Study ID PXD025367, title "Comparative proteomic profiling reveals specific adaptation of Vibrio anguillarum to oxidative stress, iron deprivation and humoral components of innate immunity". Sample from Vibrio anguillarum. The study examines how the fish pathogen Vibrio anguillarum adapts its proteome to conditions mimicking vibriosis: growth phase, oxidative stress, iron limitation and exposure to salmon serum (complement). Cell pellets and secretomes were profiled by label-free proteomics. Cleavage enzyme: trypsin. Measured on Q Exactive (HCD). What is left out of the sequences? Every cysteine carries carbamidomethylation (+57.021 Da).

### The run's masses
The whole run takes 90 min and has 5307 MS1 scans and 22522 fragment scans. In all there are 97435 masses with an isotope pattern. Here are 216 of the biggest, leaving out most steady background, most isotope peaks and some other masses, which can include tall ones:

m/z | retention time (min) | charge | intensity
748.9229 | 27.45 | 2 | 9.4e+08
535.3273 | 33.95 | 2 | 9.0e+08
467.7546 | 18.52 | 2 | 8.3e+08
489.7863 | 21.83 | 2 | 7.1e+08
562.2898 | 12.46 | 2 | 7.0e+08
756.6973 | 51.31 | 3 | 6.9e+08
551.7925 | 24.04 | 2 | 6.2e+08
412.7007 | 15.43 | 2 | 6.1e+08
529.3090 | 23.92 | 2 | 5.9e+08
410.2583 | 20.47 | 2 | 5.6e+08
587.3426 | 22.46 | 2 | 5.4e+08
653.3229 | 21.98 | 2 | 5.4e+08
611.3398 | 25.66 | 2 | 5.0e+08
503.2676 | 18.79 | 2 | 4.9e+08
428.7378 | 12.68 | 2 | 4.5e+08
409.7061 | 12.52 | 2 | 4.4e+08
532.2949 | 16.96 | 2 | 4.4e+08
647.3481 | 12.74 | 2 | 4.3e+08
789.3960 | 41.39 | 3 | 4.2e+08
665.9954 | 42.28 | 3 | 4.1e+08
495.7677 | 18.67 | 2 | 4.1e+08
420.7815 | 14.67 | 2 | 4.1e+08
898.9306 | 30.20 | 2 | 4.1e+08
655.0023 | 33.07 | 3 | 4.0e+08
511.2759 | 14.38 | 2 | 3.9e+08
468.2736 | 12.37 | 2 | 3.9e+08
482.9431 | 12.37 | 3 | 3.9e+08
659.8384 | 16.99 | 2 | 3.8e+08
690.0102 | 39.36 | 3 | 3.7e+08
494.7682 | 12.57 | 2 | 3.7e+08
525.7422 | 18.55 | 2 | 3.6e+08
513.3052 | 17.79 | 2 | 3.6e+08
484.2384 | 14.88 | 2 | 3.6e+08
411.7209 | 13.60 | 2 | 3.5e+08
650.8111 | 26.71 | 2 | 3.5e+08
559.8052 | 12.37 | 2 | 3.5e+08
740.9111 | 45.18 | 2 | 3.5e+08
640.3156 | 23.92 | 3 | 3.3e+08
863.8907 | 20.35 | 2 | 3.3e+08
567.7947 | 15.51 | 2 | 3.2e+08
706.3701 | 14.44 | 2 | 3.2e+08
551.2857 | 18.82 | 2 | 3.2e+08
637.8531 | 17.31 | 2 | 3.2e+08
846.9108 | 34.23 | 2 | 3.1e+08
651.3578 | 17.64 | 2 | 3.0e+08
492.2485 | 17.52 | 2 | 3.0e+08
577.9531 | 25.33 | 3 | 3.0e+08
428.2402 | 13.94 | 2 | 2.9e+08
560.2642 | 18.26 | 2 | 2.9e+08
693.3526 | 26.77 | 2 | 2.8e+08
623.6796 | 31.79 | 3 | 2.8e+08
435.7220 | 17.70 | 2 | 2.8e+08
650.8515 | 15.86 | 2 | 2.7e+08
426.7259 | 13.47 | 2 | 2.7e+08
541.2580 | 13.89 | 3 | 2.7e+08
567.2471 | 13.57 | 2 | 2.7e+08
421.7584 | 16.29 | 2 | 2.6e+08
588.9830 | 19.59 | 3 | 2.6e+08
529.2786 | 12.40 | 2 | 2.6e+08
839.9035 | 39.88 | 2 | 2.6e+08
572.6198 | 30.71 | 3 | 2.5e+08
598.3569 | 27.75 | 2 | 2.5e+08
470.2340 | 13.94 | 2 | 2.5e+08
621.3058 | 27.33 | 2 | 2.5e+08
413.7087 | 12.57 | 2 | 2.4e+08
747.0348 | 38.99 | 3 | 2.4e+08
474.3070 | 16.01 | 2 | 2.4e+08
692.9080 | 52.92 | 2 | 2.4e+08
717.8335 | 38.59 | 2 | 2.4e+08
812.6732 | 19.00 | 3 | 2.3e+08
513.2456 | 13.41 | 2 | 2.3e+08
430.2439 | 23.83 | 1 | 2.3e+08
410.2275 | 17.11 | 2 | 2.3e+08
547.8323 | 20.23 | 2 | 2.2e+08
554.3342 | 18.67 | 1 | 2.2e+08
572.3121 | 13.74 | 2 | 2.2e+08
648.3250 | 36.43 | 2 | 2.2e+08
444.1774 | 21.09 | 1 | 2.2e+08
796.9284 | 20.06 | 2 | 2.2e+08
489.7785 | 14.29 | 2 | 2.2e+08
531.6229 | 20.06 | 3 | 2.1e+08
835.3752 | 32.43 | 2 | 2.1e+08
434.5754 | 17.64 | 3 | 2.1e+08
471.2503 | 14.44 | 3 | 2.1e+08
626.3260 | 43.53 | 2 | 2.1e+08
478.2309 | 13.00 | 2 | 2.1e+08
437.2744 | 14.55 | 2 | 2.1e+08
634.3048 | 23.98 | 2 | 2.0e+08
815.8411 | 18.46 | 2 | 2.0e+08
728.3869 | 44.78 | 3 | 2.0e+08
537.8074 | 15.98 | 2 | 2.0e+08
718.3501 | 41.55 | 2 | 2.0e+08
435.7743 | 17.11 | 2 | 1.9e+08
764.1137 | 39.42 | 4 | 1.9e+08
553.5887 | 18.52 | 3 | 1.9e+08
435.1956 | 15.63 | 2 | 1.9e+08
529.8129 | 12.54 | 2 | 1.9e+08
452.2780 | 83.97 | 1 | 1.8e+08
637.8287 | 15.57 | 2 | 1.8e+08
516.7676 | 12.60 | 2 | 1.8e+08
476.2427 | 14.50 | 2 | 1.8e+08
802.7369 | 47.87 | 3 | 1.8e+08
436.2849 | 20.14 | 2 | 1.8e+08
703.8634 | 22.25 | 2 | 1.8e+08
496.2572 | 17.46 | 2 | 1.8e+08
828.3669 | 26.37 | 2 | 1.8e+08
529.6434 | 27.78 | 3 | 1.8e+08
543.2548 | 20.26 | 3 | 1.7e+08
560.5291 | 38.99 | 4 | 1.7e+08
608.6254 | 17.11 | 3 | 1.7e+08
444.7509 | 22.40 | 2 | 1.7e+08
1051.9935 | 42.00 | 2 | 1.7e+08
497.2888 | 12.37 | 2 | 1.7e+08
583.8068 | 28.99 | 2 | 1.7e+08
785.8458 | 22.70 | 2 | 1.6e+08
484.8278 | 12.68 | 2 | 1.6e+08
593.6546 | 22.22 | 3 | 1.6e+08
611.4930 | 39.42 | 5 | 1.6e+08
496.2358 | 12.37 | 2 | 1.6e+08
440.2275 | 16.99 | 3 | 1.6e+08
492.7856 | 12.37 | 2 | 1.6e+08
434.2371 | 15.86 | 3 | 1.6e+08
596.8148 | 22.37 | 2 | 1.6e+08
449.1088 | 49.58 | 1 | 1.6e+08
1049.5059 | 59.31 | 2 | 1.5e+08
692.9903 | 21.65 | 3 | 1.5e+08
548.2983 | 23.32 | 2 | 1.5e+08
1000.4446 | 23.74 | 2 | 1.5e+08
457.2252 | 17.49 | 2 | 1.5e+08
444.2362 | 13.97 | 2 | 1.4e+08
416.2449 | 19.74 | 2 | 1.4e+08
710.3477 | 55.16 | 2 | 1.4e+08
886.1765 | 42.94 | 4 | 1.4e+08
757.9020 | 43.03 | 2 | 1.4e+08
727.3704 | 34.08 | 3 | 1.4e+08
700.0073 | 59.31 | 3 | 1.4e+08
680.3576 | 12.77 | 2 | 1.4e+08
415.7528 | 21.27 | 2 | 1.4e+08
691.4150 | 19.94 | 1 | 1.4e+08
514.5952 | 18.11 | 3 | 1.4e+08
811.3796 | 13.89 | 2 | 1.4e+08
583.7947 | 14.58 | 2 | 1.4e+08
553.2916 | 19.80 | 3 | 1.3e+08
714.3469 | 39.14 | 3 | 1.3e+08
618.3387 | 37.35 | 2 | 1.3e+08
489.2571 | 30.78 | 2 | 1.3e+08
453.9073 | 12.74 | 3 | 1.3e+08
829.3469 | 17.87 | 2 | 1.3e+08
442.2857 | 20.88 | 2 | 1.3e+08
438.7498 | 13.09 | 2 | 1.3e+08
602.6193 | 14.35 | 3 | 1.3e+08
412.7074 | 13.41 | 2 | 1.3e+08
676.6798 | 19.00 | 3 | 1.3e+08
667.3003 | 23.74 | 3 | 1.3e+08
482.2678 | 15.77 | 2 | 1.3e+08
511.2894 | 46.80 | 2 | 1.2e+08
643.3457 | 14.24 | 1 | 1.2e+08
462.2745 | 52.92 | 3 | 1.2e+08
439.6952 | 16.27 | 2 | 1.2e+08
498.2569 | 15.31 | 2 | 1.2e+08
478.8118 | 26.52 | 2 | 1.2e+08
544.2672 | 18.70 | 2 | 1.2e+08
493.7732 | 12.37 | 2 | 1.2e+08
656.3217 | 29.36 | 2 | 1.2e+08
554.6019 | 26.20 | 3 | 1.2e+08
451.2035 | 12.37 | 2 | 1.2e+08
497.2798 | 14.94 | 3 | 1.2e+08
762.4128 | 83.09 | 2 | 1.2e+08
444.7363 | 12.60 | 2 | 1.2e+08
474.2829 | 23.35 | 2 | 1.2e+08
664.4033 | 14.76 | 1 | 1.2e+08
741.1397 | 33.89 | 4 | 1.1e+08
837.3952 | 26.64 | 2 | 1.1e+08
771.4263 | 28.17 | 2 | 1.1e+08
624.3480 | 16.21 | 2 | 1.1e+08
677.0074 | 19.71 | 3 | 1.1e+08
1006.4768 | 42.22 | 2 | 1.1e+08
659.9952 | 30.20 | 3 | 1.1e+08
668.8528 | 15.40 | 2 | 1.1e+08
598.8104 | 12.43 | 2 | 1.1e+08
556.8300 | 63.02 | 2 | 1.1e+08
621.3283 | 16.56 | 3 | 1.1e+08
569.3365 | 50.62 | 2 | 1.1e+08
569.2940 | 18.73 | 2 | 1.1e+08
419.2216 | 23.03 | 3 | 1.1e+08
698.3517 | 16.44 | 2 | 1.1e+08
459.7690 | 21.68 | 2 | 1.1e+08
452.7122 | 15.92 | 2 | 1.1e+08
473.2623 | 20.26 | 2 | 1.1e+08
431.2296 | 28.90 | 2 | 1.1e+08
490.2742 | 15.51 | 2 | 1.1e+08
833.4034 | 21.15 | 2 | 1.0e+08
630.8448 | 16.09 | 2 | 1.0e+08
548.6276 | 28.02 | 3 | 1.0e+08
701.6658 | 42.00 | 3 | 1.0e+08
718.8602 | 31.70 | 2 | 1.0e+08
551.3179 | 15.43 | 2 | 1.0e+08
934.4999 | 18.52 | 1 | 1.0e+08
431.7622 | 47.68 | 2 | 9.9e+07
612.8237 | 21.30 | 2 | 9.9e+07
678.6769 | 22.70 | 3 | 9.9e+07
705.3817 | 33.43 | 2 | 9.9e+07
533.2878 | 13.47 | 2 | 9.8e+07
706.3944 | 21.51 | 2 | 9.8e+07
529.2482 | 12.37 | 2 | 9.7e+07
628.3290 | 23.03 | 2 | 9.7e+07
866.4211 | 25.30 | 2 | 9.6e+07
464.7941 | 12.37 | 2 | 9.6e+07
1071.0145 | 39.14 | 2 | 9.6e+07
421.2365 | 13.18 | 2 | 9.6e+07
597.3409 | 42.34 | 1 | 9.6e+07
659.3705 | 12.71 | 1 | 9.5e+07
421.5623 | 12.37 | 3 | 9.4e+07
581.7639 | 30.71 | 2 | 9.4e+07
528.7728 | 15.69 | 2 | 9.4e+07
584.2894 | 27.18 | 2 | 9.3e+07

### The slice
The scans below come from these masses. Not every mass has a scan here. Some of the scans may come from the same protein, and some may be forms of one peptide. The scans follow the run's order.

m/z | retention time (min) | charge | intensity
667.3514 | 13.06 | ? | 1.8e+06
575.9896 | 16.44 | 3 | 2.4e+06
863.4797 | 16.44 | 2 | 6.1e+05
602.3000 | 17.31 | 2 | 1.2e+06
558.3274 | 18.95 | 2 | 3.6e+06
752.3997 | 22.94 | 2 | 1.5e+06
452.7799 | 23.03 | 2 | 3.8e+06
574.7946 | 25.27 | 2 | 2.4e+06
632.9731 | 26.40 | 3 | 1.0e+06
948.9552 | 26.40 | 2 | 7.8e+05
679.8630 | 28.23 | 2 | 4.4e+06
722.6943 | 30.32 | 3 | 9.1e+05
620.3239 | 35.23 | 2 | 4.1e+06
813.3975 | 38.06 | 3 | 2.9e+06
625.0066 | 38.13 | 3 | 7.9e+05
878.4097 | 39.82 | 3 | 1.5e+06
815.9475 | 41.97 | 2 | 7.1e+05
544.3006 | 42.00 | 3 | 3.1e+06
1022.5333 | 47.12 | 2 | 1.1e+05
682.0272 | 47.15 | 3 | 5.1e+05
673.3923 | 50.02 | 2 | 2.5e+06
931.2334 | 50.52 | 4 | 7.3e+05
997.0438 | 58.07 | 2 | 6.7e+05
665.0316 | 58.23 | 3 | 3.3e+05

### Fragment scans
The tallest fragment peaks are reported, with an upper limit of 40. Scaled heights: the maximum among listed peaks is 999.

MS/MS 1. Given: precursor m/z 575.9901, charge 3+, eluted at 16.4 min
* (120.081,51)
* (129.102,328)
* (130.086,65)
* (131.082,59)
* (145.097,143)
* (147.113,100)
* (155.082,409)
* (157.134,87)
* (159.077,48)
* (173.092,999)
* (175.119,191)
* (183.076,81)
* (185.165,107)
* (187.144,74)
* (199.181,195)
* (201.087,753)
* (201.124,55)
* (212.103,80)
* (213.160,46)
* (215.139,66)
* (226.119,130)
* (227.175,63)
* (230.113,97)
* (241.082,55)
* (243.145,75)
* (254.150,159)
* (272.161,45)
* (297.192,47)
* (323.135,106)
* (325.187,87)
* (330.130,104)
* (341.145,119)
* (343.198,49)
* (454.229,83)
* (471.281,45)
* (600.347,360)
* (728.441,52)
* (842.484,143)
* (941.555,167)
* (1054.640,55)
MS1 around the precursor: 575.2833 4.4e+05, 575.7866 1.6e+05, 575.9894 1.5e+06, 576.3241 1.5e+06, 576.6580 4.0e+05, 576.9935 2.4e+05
Interpretation: AEEAGTLIVNKPQSLR
Confidence: confident, 99%
Explained peaks: 131.082 [internal GT-CO], 159.077 [internal GT], 173.092 [a2], 175.119 [y1], 183.076 [b2-H2O], 185.165 [internal IV-CO], 187.144 [internal TL-CO], 199.181 [internal LI-CO], 201.087 [b2], 201.124 [internal SL], 212.103 [internal AGT-H2O], 213.160 [internal IV], 215.139 [internal TL], 226.119 [internal PQ], 227.175 [internal LI], 230.113 [internal AGT], 243.145 [y4-H2O²⁺], 254.150 [internal GTL-H2O], 272.161 [internal GTL], 330.130 [b3], 343.198 [internal AGTL], 471.281 [y8²⁺], 600.347 [y5], 728.441 [y6], 842.484 [y7], 941.555 [y8], 1054.640 [y9]

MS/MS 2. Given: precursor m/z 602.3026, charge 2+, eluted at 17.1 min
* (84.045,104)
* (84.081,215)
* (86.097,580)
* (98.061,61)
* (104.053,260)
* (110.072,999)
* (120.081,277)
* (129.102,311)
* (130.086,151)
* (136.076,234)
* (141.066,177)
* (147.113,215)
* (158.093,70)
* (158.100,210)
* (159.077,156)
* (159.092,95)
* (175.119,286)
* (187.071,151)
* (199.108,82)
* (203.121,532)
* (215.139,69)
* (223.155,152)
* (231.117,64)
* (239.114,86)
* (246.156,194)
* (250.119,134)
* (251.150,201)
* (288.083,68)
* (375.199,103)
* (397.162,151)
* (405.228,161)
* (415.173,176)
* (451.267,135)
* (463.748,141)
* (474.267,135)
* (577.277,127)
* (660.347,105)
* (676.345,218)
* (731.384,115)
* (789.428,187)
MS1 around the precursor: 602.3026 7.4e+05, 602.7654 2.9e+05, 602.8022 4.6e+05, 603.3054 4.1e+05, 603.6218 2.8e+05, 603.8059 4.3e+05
Interpretation: NYHLVGDVMR
Confidence: confident, 99%
Explained peaks: 86.097 [L/I immonium], 104.053 [M immonium], 110.072 [H immonium], 136.076 [Y immonium], 158.093 [y1-NH3], 175.119 [y1], 203.121 [internal VM-CO], 223.155 [internal HL-CO], 231.117 [internal VM], 250.119 [a2], 251.150 [internal HL], 397.162 [b3-H2O], 405.228 [y3], 415.173 [b3], 463.748 [y8²⁺], 577.277 [y5], 676.345 [y6], 789.428 [y7]

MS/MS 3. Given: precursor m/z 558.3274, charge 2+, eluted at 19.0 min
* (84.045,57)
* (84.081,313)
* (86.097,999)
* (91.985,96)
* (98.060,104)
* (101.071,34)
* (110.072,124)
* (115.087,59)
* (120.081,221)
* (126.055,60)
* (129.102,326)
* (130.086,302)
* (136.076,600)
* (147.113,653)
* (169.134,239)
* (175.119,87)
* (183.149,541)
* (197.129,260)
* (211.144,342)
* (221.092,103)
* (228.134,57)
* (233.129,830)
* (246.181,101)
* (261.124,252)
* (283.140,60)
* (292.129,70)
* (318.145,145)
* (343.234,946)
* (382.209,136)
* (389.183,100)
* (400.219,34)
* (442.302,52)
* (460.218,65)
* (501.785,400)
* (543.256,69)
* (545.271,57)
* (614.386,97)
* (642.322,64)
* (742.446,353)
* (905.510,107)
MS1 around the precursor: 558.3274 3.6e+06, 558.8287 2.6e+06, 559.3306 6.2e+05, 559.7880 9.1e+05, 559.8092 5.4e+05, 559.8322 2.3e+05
Interpretation: LPYGAATVPVK
Confidence: confident, 99%
Explained peaks: 84.081 [K-NH3 immonium], 86.097 [L/I immonium], 129.102 [y1-H2O], 130.086 [y1-NH3], 136.076 [Y immonium], 147.113 [y1], 169.134 [internal VP-CO], 183.149 [a2], 197.129 [internal VP], 211.144 [b2], 221.092 [internal YG], 233.129 [internal PY-CO], 246.181 [y2], 261.124 [internal PY], 292.129 [internal YGA], 318.145 [internal PYG], 343.234 [y3], 389.183 [internal PYGA], 442.302 [y4], 460.218 [internal PYGAA], 501.785 [y10²⁺], 614.386 [y6], 742.446 [y8], 905.510 [y9]

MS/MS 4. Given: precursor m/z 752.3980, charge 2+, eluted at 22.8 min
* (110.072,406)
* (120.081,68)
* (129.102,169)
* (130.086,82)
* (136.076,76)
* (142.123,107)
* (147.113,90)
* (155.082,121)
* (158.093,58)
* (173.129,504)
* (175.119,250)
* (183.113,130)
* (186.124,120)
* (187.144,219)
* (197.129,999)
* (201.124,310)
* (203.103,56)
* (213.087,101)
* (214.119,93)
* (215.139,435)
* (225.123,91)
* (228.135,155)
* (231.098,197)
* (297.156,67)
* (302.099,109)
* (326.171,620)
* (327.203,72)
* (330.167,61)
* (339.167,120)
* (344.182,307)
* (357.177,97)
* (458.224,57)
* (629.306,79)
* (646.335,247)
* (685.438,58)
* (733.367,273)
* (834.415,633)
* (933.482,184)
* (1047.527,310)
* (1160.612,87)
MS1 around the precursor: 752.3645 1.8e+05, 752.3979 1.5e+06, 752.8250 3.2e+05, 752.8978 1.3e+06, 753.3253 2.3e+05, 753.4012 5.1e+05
Interpretation: LTEINVTSPTCIR
Confidence: confident, 99%
Explained peaks: 158.093 [y1-NH3], 173.129 [internal VT-CO], 175.119 [y1], 183.113 [internal VT-H2O], 186.124 [internal NV-CO], 187.144 [a2], 197.129 [b2-H2O], 201.124 [internal VT], 203.103 [internal TE-CO], 213.087 [internal TE-H2O], 214.119 [internal NV], 215.139 [b2], 228.135 [internal IN], 231.098 [internal TE], 326.171 [b3-H2O], 327.203 [internal INV], 339.167 [internal EIN-H2O], 344.182 [b3], 357.177 [internal EIN], 458.224 [internal TEIN], 629.306 [y5-NH3], 646.335 [y5], 733.367 [y6], 834.415 [y7], 933.482 [y8], 1047.527 [y9], 1160.612 [y10]

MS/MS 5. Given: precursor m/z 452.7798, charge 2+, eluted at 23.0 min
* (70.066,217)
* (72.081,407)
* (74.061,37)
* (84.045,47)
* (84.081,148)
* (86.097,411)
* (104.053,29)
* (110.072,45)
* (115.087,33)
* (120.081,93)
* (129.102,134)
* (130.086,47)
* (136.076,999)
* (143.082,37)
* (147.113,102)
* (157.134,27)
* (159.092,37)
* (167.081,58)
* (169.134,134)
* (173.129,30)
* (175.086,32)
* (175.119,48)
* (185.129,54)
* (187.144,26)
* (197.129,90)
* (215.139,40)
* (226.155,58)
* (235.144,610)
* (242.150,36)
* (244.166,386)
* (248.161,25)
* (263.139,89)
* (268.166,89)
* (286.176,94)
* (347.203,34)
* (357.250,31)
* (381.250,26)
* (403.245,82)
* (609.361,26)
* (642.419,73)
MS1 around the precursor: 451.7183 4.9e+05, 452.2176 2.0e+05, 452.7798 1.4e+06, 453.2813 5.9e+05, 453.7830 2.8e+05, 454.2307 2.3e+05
Interpretation: YVALTLPK
Confidence: probable, 90%
Explained peaks: 70.066 [P immonium], 72.081 [V immonium], 74.061 [T immonium], 84.081 [K-NH3 immonium], 86.097 [L/I immonium], 129.102 [y1-H2O], 130.086 [y1-NH3], 136.076 [Y immonium], 147.113 [y1], 157.134 [internal AL-CO], 185.129 [internal AL], 187.144 [internal LT-CO], 197.129 [internal LT-H2O], 215.139 [internal LT], 226.155 [y2-H2O], 235.144 [a2], 244.166 [y2], 263.139 [b2], 268.166 [internal ALT-H2O], 286.176 [internal ALT], 357.250 [y3], 642.419 [y6]

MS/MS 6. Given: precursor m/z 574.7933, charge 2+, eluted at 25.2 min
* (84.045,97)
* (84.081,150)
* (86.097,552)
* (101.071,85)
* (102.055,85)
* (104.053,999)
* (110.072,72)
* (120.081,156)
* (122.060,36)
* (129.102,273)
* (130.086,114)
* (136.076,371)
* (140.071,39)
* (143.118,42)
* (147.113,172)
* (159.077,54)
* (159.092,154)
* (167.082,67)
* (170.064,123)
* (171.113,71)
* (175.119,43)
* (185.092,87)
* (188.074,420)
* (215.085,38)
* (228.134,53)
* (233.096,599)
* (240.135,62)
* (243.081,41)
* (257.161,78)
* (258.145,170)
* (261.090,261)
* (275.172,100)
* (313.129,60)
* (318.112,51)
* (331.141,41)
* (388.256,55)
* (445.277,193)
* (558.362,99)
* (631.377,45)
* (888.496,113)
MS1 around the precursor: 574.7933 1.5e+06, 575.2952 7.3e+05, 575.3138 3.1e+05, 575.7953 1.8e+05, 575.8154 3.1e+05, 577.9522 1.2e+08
Interpretation: MEGSWLGLQK
Confidence: confident, 99%
Explained peaks: 84.045 [E-H2O immonium], 84.081 [K-NH3 immonium], 86.097 [L/I immonium], 101.071 [Q immonium], 102.055 [E immonium], 104.053 [M immonium], 129.102 [y1-H2O], 130.086 [y1-NH3], 143.118 [internal LG-CO], 147.113 [y1], 159.092 [W immonium], 171.113 [internal LG], 233.096 [a2], 243.081 [b2-H2O], 257.161 [y2-H2O], 258.145 [y2-NH3], 261.090 [b2], 275.172 [y2], 313.129 [internal GSW-H2O], 318.112 [b3], 331.141 [internal GSW], 388.256 [y3], 445.277 [y4], 558.362 [y5], 888.496 [y8]

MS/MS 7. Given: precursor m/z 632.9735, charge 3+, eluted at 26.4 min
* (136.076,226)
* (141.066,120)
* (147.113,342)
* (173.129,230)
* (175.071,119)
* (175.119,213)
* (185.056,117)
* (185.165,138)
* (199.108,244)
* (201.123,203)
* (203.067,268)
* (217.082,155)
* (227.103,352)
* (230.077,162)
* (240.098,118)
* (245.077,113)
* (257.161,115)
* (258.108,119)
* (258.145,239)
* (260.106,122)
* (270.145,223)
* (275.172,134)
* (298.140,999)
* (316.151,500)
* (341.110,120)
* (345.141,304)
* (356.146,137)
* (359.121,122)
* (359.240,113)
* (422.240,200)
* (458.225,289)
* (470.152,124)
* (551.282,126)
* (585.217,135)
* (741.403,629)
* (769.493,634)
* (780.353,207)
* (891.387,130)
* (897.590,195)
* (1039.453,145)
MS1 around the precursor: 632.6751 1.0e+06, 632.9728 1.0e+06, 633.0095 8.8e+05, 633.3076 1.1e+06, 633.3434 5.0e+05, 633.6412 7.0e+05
Interpretation: ISEQLSTVMQNDEFQK
Confidence: confident, 99%
Explained peaks: 147.113 [y1], 173.129 [a2], 201.123 [b2], 257.161 [y2-H2O], 258.145 [y2-NH3], 275.172 [y2], 341.110 [internal NDE-H2O], 345.141 [internal SEQ], 359.121 [internal NDE], 422.240 [y3], 458.225 [b4], 551.282 [y4], 780.353 [y6], 891.387 [y7-NH3], 1039.453 [y8]
Apparently also in the isolation window: DSLVPEENDKPTVIALR [z=3] - 175.119 [y1], 203.067 [b2], 316.151 [b3], 359.240 [y3], 769.493 [y7], 897.590 [y8]

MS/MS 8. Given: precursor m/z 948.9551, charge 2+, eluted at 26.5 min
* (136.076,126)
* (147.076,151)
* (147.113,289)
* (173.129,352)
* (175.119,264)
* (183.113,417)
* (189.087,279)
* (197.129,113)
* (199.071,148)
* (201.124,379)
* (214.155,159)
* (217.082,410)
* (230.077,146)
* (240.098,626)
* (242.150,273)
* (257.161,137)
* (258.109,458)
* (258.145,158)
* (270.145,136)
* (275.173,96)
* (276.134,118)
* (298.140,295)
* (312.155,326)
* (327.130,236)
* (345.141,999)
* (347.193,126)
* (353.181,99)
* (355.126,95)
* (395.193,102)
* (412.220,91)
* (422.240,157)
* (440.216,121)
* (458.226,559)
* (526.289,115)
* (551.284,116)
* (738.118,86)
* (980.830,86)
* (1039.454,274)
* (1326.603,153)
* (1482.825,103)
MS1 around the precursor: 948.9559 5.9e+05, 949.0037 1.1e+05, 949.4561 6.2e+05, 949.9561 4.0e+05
Same neutral mass as scan 7, at another charge and at about the same time. Shared peaks include that scan's b2, b4, y1, y2, y3, y4 and y8.
Interpretation: ISEQLSTVMQNDEFQK
Confidence: confident, 99%
Explained peaks: 147.113 [y1], 173.129 [a2], 183.113 [b2-H2O], 201.124 [b2], 257.161 [y2-H2O], 258.145 [y2-NH3], 275.173 [y2], 312.155 [b3-H2O], 327.130 [internal SEQ-H2O], 345.141 [internal SEQ], 422.240 [y3], 440.216 [b4-H2O], 458.226 [b4], 551.284 [y4], 1039.454 [y8], 1326.603 [y11]

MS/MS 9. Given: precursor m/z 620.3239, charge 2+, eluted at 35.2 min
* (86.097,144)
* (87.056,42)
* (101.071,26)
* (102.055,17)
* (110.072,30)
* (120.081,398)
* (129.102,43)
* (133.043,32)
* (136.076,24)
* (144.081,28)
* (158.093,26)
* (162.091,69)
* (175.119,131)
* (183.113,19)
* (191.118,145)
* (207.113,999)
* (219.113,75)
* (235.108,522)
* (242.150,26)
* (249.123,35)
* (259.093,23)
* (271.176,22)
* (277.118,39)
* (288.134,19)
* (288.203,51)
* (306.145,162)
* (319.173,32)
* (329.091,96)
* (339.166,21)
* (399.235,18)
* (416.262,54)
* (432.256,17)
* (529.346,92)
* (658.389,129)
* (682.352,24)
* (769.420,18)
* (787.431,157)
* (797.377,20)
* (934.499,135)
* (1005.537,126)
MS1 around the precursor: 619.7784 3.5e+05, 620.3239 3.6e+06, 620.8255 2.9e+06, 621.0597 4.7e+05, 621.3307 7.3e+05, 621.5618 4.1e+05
Interpretation: SFAFEELQIR
Confidence: confident, 99%
Explained peaks: 86.097 [L/I immonium], 101.071 [Q immonium], 102.055 [E immonium], 120.081 [F immonium], 158.093 [y1-NH3], 175.119 [y1], 191.118 [internal FA-CO], 207.113 [a2], 219.113 [internal FA], 235.108 [b2], 242.150 [internal LQ], 249.123 [internal FE-CO], 259.093 [internal EE], 271.176 [y2-NH3], 277.118 [internal FE], 288.134 [b3-H2O], 288.203 [y2], 306.145 [b3], 399.235 [y3-NH3], 416.262 [y3], 529.346 [y4], 658.389 [y5], 769.420 [y6-H2O], 787.431 [y6], 934.499 [y7], 1005.537 [y8]

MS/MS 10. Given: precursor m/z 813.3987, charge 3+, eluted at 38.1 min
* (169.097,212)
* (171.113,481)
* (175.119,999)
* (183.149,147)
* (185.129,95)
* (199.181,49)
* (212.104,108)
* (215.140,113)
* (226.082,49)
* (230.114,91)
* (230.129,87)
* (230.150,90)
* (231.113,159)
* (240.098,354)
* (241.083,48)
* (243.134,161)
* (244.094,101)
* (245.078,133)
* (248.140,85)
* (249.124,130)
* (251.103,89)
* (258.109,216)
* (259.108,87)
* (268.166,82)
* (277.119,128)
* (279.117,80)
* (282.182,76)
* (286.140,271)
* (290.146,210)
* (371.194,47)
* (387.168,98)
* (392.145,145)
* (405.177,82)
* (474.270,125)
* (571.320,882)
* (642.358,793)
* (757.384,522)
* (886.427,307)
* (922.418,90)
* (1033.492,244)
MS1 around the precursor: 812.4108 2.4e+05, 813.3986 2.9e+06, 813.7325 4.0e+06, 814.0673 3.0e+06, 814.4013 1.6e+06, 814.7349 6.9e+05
Interpretation: VADYTKDELLEQFEDAPAIDR
Confidence: confident, 99%
Explained peaks: 169.097 [internal AP], 171.113 [b2], 175.119 [y1], 185.129 [internal AI], 215.140 [internal EL-CO], 230.114 [internal EQ-CO], 230.150 [internal TK], 240.098 [internal EQ-H2O], 243.134 [internal EL], 245.078 [internal DE], 249.124 [internal FE-CO], 258.109 [internal EQ], 259.108 [internal FE-H2O], 277.119 [internal FE], 282.182 [internal PAI], 286.140 [b3], 290.146 [y2], 371.194 [internal LEQ], 387.168 [internal EQF-H2O], 392.145 [internal FED], 405.177 [internal EQF], 474.270 [y4], 571.320 [y5], 642.358 [y6], 757.384 [y7], 886.427 [y8], 922.418 [b8], 1033.492 [y9]

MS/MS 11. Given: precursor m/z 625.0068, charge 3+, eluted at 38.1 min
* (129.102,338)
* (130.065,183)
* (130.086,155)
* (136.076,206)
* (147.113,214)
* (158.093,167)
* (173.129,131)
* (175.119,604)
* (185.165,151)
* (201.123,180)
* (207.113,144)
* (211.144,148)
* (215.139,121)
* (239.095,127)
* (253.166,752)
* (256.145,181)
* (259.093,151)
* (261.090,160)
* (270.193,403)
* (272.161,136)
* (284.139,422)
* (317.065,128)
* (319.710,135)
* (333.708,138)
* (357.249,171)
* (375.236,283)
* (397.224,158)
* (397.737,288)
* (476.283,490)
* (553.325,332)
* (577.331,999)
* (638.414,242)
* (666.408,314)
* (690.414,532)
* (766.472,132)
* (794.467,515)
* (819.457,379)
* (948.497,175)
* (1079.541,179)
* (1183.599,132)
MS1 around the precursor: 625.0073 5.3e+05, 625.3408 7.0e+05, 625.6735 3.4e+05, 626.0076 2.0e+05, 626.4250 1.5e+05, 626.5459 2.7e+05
Interpretation: LRPWLQMEELTTSLR
Confidence: confident, 99%
Explained peaks: 158.093 [y1-NH3], 173.129 [internal SL-CO], 175.119 [y1], 201.123 [internal SL], 215.139 [internal LT], 253.166 [b2-NH3], 256.145 [internal PW-CO], 259.093 [internal EE], 261.090 [internal ME], 270.193 [b2], 284.139 [internal PW], 333.708 [b5²⁺], 375.236 [y3], 397.224 [internal PWL], 397.737 [b6²⁺], 476.283 [y4], 553.325 [b4], 577.331 [y5], 638.414 [a5], 666.408 [b5], 690.414 [y6], 766.472 [a6], 794.467 [b6], 819.457 [y7], 948.497 [y8], 1079.541 [y9], 1183.599 [b9]

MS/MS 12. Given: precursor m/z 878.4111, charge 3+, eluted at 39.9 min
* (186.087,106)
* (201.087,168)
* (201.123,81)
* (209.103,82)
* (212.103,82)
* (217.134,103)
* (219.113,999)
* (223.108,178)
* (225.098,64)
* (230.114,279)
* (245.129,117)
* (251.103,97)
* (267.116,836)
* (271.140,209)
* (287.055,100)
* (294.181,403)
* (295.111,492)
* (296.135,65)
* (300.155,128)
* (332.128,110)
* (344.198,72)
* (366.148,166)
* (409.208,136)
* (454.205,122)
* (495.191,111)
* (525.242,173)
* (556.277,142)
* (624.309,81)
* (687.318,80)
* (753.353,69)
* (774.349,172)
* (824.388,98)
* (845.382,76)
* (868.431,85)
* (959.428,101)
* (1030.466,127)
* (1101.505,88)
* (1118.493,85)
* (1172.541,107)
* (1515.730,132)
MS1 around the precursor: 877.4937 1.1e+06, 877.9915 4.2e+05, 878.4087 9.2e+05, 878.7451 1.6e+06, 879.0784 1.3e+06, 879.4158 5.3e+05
Interpretation: YMAEVASASHAPFVAAANASMFDFK
Confidence: confident, 99%
Explained peaks: 186.087 [internal AN], 201.087 [internal AE], 209.103 [internal HA], 212.103 [internal ASA-H2O], 217.134 [internal PF-CO], 225.098 [internal SH], 230.114 [internal ASA], 245.129 [internal PF], 267.116 [a2], 294.181 [y2], 295.111 [b2], 296.135 [internal ASH], 300.155 [internal AEV], 332.128 [internal MAE], 344.198 [internal PFV], 366.148 [b3], 409.208 [y3], 495.191 [b4], 556.277 [y4], 687.318 [y5], 774.349 [y6], 845.382 [y7], 959.428 [y8], 1030.466 [y9], 1101.505 [y10], 1118.493 [b11], 1172.541 [y11], 1515.730 [y14]

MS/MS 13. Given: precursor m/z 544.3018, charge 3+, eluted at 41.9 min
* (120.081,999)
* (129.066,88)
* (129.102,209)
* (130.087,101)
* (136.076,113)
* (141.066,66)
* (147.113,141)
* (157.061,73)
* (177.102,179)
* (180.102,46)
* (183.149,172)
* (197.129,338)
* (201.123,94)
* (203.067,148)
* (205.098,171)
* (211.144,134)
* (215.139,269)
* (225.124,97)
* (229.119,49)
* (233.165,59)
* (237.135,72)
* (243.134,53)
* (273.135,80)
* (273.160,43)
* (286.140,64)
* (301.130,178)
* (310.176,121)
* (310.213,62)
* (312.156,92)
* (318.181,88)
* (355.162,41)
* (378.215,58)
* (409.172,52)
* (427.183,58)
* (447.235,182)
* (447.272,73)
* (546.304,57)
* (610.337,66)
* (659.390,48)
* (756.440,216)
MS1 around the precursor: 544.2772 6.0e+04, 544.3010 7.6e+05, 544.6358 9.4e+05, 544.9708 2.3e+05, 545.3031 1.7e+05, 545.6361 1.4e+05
Interpretation: ELSDLGFLPLVHYK
Confidence: confident, 99%
Explained peaks: 120.081 [F immonium], 129.102 [y1-H2O], 130.087 [y1-NH3], 136.076 [Y immonium], 147.113 [y1], 177.102 [internal GF-CO], 183.149 [internal LP-CO], 201.123 [internal LS], 203.067 [internal SD], 205.098 [internal GF], 211.144 [internal LP], 215.139 [a2], 225.124 [b2-H2O], 229.119 [internal DL], 237.135 [internal VH], 243.134 [b2], 273.135 [internal HY-CO], 286.140 [internal DLG], 301.130 [internal HY], 310.176 [y2], 310.213 [internal PLV], 312.156 [b3-H2O], 318.181 [internal LGF], 427.183 [b4-H2O], 447.235 [y3], 447.272 [internal PLVH], 546.304 [y4], 610.337 [internal PLVHY], 659.390 [y5], 756.440 [y6]

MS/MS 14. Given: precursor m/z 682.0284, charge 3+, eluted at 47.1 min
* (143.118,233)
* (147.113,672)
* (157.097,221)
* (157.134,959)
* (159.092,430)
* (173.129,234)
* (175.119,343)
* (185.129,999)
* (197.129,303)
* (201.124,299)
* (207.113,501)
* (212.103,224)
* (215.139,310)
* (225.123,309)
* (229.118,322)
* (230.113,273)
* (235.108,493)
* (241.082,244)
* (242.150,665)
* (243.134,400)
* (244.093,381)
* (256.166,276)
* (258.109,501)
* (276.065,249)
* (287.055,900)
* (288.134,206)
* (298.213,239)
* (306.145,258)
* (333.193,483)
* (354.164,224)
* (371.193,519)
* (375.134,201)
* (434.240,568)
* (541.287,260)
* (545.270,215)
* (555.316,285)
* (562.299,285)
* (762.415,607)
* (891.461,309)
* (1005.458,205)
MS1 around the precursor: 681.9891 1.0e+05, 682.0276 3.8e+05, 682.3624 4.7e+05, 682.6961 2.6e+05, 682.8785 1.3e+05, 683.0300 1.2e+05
Interpretation: ALIQELELDQESLQTWK
Confidence: confident, 99%
Explained peaks: 147.113 [y1], 157.134 [a2], 159.092 [W immonium], 185.129 [b2], 298.213 [b3], 333.193 [y2], 371.193 [internal IQE], 434.240 [y3], 545.270 [y4-NH3], 555.316 [b5], 562.299 [y4], 762.415 [y6], 891.461 [y7]

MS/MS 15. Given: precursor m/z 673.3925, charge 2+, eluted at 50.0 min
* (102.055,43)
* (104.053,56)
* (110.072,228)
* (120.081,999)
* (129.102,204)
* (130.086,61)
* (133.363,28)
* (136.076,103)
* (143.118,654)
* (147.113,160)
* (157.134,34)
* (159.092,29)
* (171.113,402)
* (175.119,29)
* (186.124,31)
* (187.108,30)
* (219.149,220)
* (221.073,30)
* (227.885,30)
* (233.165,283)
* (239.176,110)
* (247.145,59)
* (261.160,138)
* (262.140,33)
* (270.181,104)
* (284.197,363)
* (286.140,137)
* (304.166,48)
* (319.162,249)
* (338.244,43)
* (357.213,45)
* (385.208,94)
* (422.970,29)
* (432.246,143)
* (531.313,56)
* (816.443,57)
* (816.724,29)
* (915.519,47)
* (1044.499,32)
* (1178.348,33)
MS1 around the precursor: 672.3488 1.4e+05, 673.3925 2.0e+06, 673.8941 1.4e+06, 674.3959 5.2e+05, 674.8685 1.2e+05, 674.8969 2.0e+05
Interpretation: GLIFVGLDVIGDK
Confidence: confident, 99%
Explained peaks: 120.081 [F immonium], 129.102 [y1-H2O], 130.086 [y1-NH3], 143.118 [a2], 147.113 [y1], 171.113 [b2], 219.149 [internal FV-CO], 233.165 [internal IF-CO], 247.145 [internal FV], 261.160 [internal IF], 262.140 [y2], 270.181 [internal VGL], 284.197 [b3], 286.140 [internal GLD], 304.166 [internal FVG], 319.162 [y3], 385.208 [internal VGLD], 432.246 [y4], 531.313 [y5], 816.443 [y8], 915.519 [y9]

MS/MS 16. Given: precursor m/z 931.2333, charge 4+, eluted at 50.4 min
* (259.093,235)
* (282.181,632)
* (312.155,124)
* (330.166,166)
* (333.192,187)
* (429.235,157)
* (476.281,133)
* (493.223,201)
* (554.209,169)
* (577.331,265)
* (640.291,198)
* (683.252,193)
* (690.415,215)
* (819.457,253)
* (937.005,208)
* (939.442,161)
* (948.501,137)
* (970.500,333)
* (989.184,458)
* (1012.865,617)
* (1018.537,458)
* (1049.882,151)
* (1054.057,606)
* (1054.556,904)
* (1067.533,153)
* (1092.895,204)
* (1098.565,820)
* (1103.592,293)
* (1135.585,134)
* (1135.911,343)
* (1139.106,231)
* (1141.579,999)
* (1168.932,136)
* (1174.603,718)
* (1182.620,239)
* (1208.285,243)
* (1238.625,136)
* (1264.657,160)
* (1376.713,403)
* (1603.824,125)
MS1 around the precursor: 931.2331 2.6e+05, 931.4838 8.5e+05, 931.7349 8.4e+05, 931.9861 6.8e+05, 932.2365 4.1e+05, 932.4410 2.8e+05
Against scan 11, the neutral mass is about 1848.91 Da heavier. Shared peaks include that scan's y4, y5, y6, y7 and y8.
Interpretation: VTVEEQAGRPGAYSAVAYLRPWLQMEELTTSLR
Confidence: confident, 99%
Explained peaks: 259.093 [internal EE], 282.181 [b3-H2O], 312.155 [internal TVE-H2O], 330.166 [internal TVE], 429.235 [b4], 476.281 [y4], 577.331 [y5], 690.415 [y6], 819.457 [y7], 937.005 [y15²⁺], 948.501 [y8], 970.500 [b9], 989.184 [y26³⁺], 1012.865 [y27³⁺], 1018.537 [y16²⁺], 1054.057 [y17²⁺], 1054.556 [y17²⁺ 13C], 1098.565 [y29³⁺], 1103.592 [y18²⁺], 1139.106 [y19²⁺], 1141.579 [y30³⁺], 1174.603 [y31³⁺], 1182.620 [y20²⁺], 1208.285 [y32³⁺], 1376.713 [y24²⁺], 1603.824 [y13]

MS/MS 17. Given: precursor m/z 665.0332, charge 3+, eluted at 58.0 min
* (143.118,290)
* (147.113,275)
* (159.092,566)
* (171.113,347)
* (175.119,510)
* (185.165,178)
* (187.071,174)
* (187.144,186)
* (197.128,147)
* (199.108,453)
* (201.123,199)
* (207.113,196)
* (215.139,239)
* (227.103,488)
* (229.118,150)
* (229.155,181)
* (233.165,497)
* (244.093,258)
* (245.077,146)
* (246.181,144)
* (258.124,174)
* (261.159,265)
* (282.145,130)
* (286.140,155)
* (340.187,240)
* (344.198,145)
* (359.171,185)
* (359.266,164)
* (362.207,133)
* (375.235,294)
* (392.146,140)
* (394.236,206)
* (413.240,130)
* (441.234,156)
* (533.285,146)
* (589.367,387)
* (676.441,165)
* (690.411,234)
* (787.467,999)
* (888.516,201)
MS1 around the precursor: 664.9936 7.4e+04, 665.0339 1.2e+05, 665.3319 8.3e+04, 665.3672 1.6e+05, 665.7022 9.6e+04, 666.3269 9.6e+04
Interpretation: LFTAWFPELTPTTIVTR
Confidence: confident, 99%
Explained peaks: 159.092 [W immonium], 171.113 [internal TP-CO], 175.119 [y1], 187.144 [internal LT-CO], 197.128 [internal LT-H2O], 199.108 [internal TP], 201.123 [internal VT], 215.139 [internal LT], 227.103 [internal PE], 233.165 [a2], 258.124 [internal AW], 261.159 [b2], 340.187 [internal PEL], 344.198 [b3-H2O], 359.171 [internal TAW], 362.207 [b3], 375.235 [y3], 394.236 [y7²⁺], 413.240 [internal LTPT], 441.234 [internal PELT], 589.367 [y5], 690.411 [y6], 787.467 [y7], 888.516 [y8]

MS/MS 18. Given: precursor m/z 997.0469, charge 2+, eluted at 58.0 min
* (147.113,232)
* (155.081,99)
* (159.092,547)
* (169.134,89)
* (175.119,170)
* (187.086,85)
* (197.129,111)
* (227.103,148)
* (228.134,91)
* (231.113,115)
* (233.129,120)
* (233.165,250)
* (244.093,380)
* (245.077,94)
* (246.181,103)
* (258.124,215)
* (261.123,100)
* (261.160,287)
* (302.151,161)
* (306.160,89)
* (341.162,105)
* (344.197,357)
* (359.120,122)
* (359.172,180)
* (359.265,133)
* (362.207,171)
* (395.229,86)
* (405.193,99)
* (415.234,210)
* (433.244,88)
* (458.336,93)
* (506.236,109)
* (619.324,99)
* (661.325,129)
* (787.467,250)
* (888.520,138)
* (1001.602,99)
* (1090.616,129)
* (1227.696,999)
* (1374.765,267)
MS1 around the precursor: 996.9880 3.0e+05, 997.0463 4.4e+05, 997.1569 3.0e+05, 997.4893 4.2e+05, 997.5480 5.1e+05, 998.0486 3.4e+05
The same neutral mass as scan 17, in a different charge state and at about the same time. The peaks in common include that scan's b2, b3, y1, y7 and y8.
Interpretation: LFTAWFPELTPTTIVTR
Confidence: confident, 99%
Explained peaks: 159.092 [W immonium], 175.119 [y1], 227.103 [internal PE], 233.165 [a2], 258.124 [internal AW], 261.160 [b2], 341.162 [internal TAW-H2O], 344.197 [b3-H2O], 359.172 [internal TAW], 362.207 [b3], 405.193 [internal AWF], 415.234 [b4-H2O], 433.244 [b4], 619.324 [b5], 787.467 [y7], 888.520 [y8], 1001.602 [y9], 1227.696 [y11], 1374.765 [y12]
Apparently also in the isolation window: AGDADGDGMIGIDEFAVLVK [z=2] - 147.113 [y1], 244.093 [b3], 246.181 [y2], 359.265 [y3], 458.336 [y4], 1090.616 [y10]

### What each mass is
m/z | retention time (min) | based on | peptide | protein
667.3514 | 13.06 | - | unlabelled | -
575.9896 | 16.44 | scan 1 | AEEAGTLIVNKPQSLR | gshB
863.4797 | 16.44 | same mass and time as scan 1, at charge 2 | AEEAGTLIVNKPQSLR | gshB
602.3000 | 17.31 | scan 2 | NYHLVGDVMR | Anti-sigma-E factor RseA (A0ABD4QSP4)
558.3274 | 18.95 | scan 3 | LPYGAATVPVK | tssC
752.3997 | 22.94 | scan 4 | LTEINVTSPTCIR | gshB
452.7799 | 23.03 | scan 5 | YVALTLPK | tssC
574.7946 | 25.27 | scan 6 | MEGSWLGLQK | tssC
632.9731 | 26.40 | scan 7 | ISEQLSTVMQNDEFQK | tssC
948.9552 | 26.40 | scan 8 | ISEQLSTVMQNDEFQK | tssC
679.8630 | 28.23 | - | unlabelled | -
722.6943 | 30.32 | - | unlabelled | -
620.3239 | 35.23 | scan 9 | SFAFEELQIR | tssC
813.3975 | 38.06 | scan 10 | VADYTKDELLEQFEDAPAIDR | tssC
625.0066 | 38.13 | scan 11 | LRPWLQMEELTTSLR | tssC
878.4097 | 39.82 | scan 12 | YMAEVASASHAPFVAAANASMFDFK | tssC
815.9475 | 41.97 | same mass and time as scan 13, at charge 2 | ELSDLGFLPLVHYK | tssC
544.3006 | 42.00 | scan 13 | ELSDLGFLPLVHYK | tssC
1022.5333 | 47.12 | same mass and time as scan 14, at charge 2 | ALIQELELDQESLQTWK | Anti-sigma-E factor RseA (A0ABD4QSP4)
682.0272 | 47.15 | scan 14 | ALIQELELDQESLQTWK | Anti-sigma-E factor RseA (A0ABD4QSP4)
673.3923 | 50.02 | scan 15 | GLIFVGLDVIGDK | gshB
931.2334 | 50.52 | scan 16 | VTVEEQAGRPGAYSAVAYLRPWLQMEELTTSLR | tssC
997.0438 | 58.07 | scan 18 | LFTAWFPELTPTTIVTR | gshB
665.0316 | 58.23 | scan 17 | LFTAWFPELTPTTIVTR | gshB

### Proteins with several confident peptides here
- Scans 1, 4, 15, 17 and 18: 4 peptides of Glutathione synthetase (gshB, A0A289G7Z4). These scans cover residues 105-120, 126-142 and 266-291 of its 317 residues.
- Scans 2 and 14: 2 peptides of Anti-sigma-E factor RseA (PL14_06435, A0ABD4QSP4). These scans cover residues 19-45 of its 207 residues.
- Scans 3, 5, 6, 7, 8, 9, 10, 11, 12, 13 and 16: 10 peptides of Type VI secretion system contractile sheath large subunit (tssC, A0AAW4AG65). These scans cover residues 74-99, 114-134, 175-199, 233-240, 245-265, 345-358 and 454-486 of its 493 residues.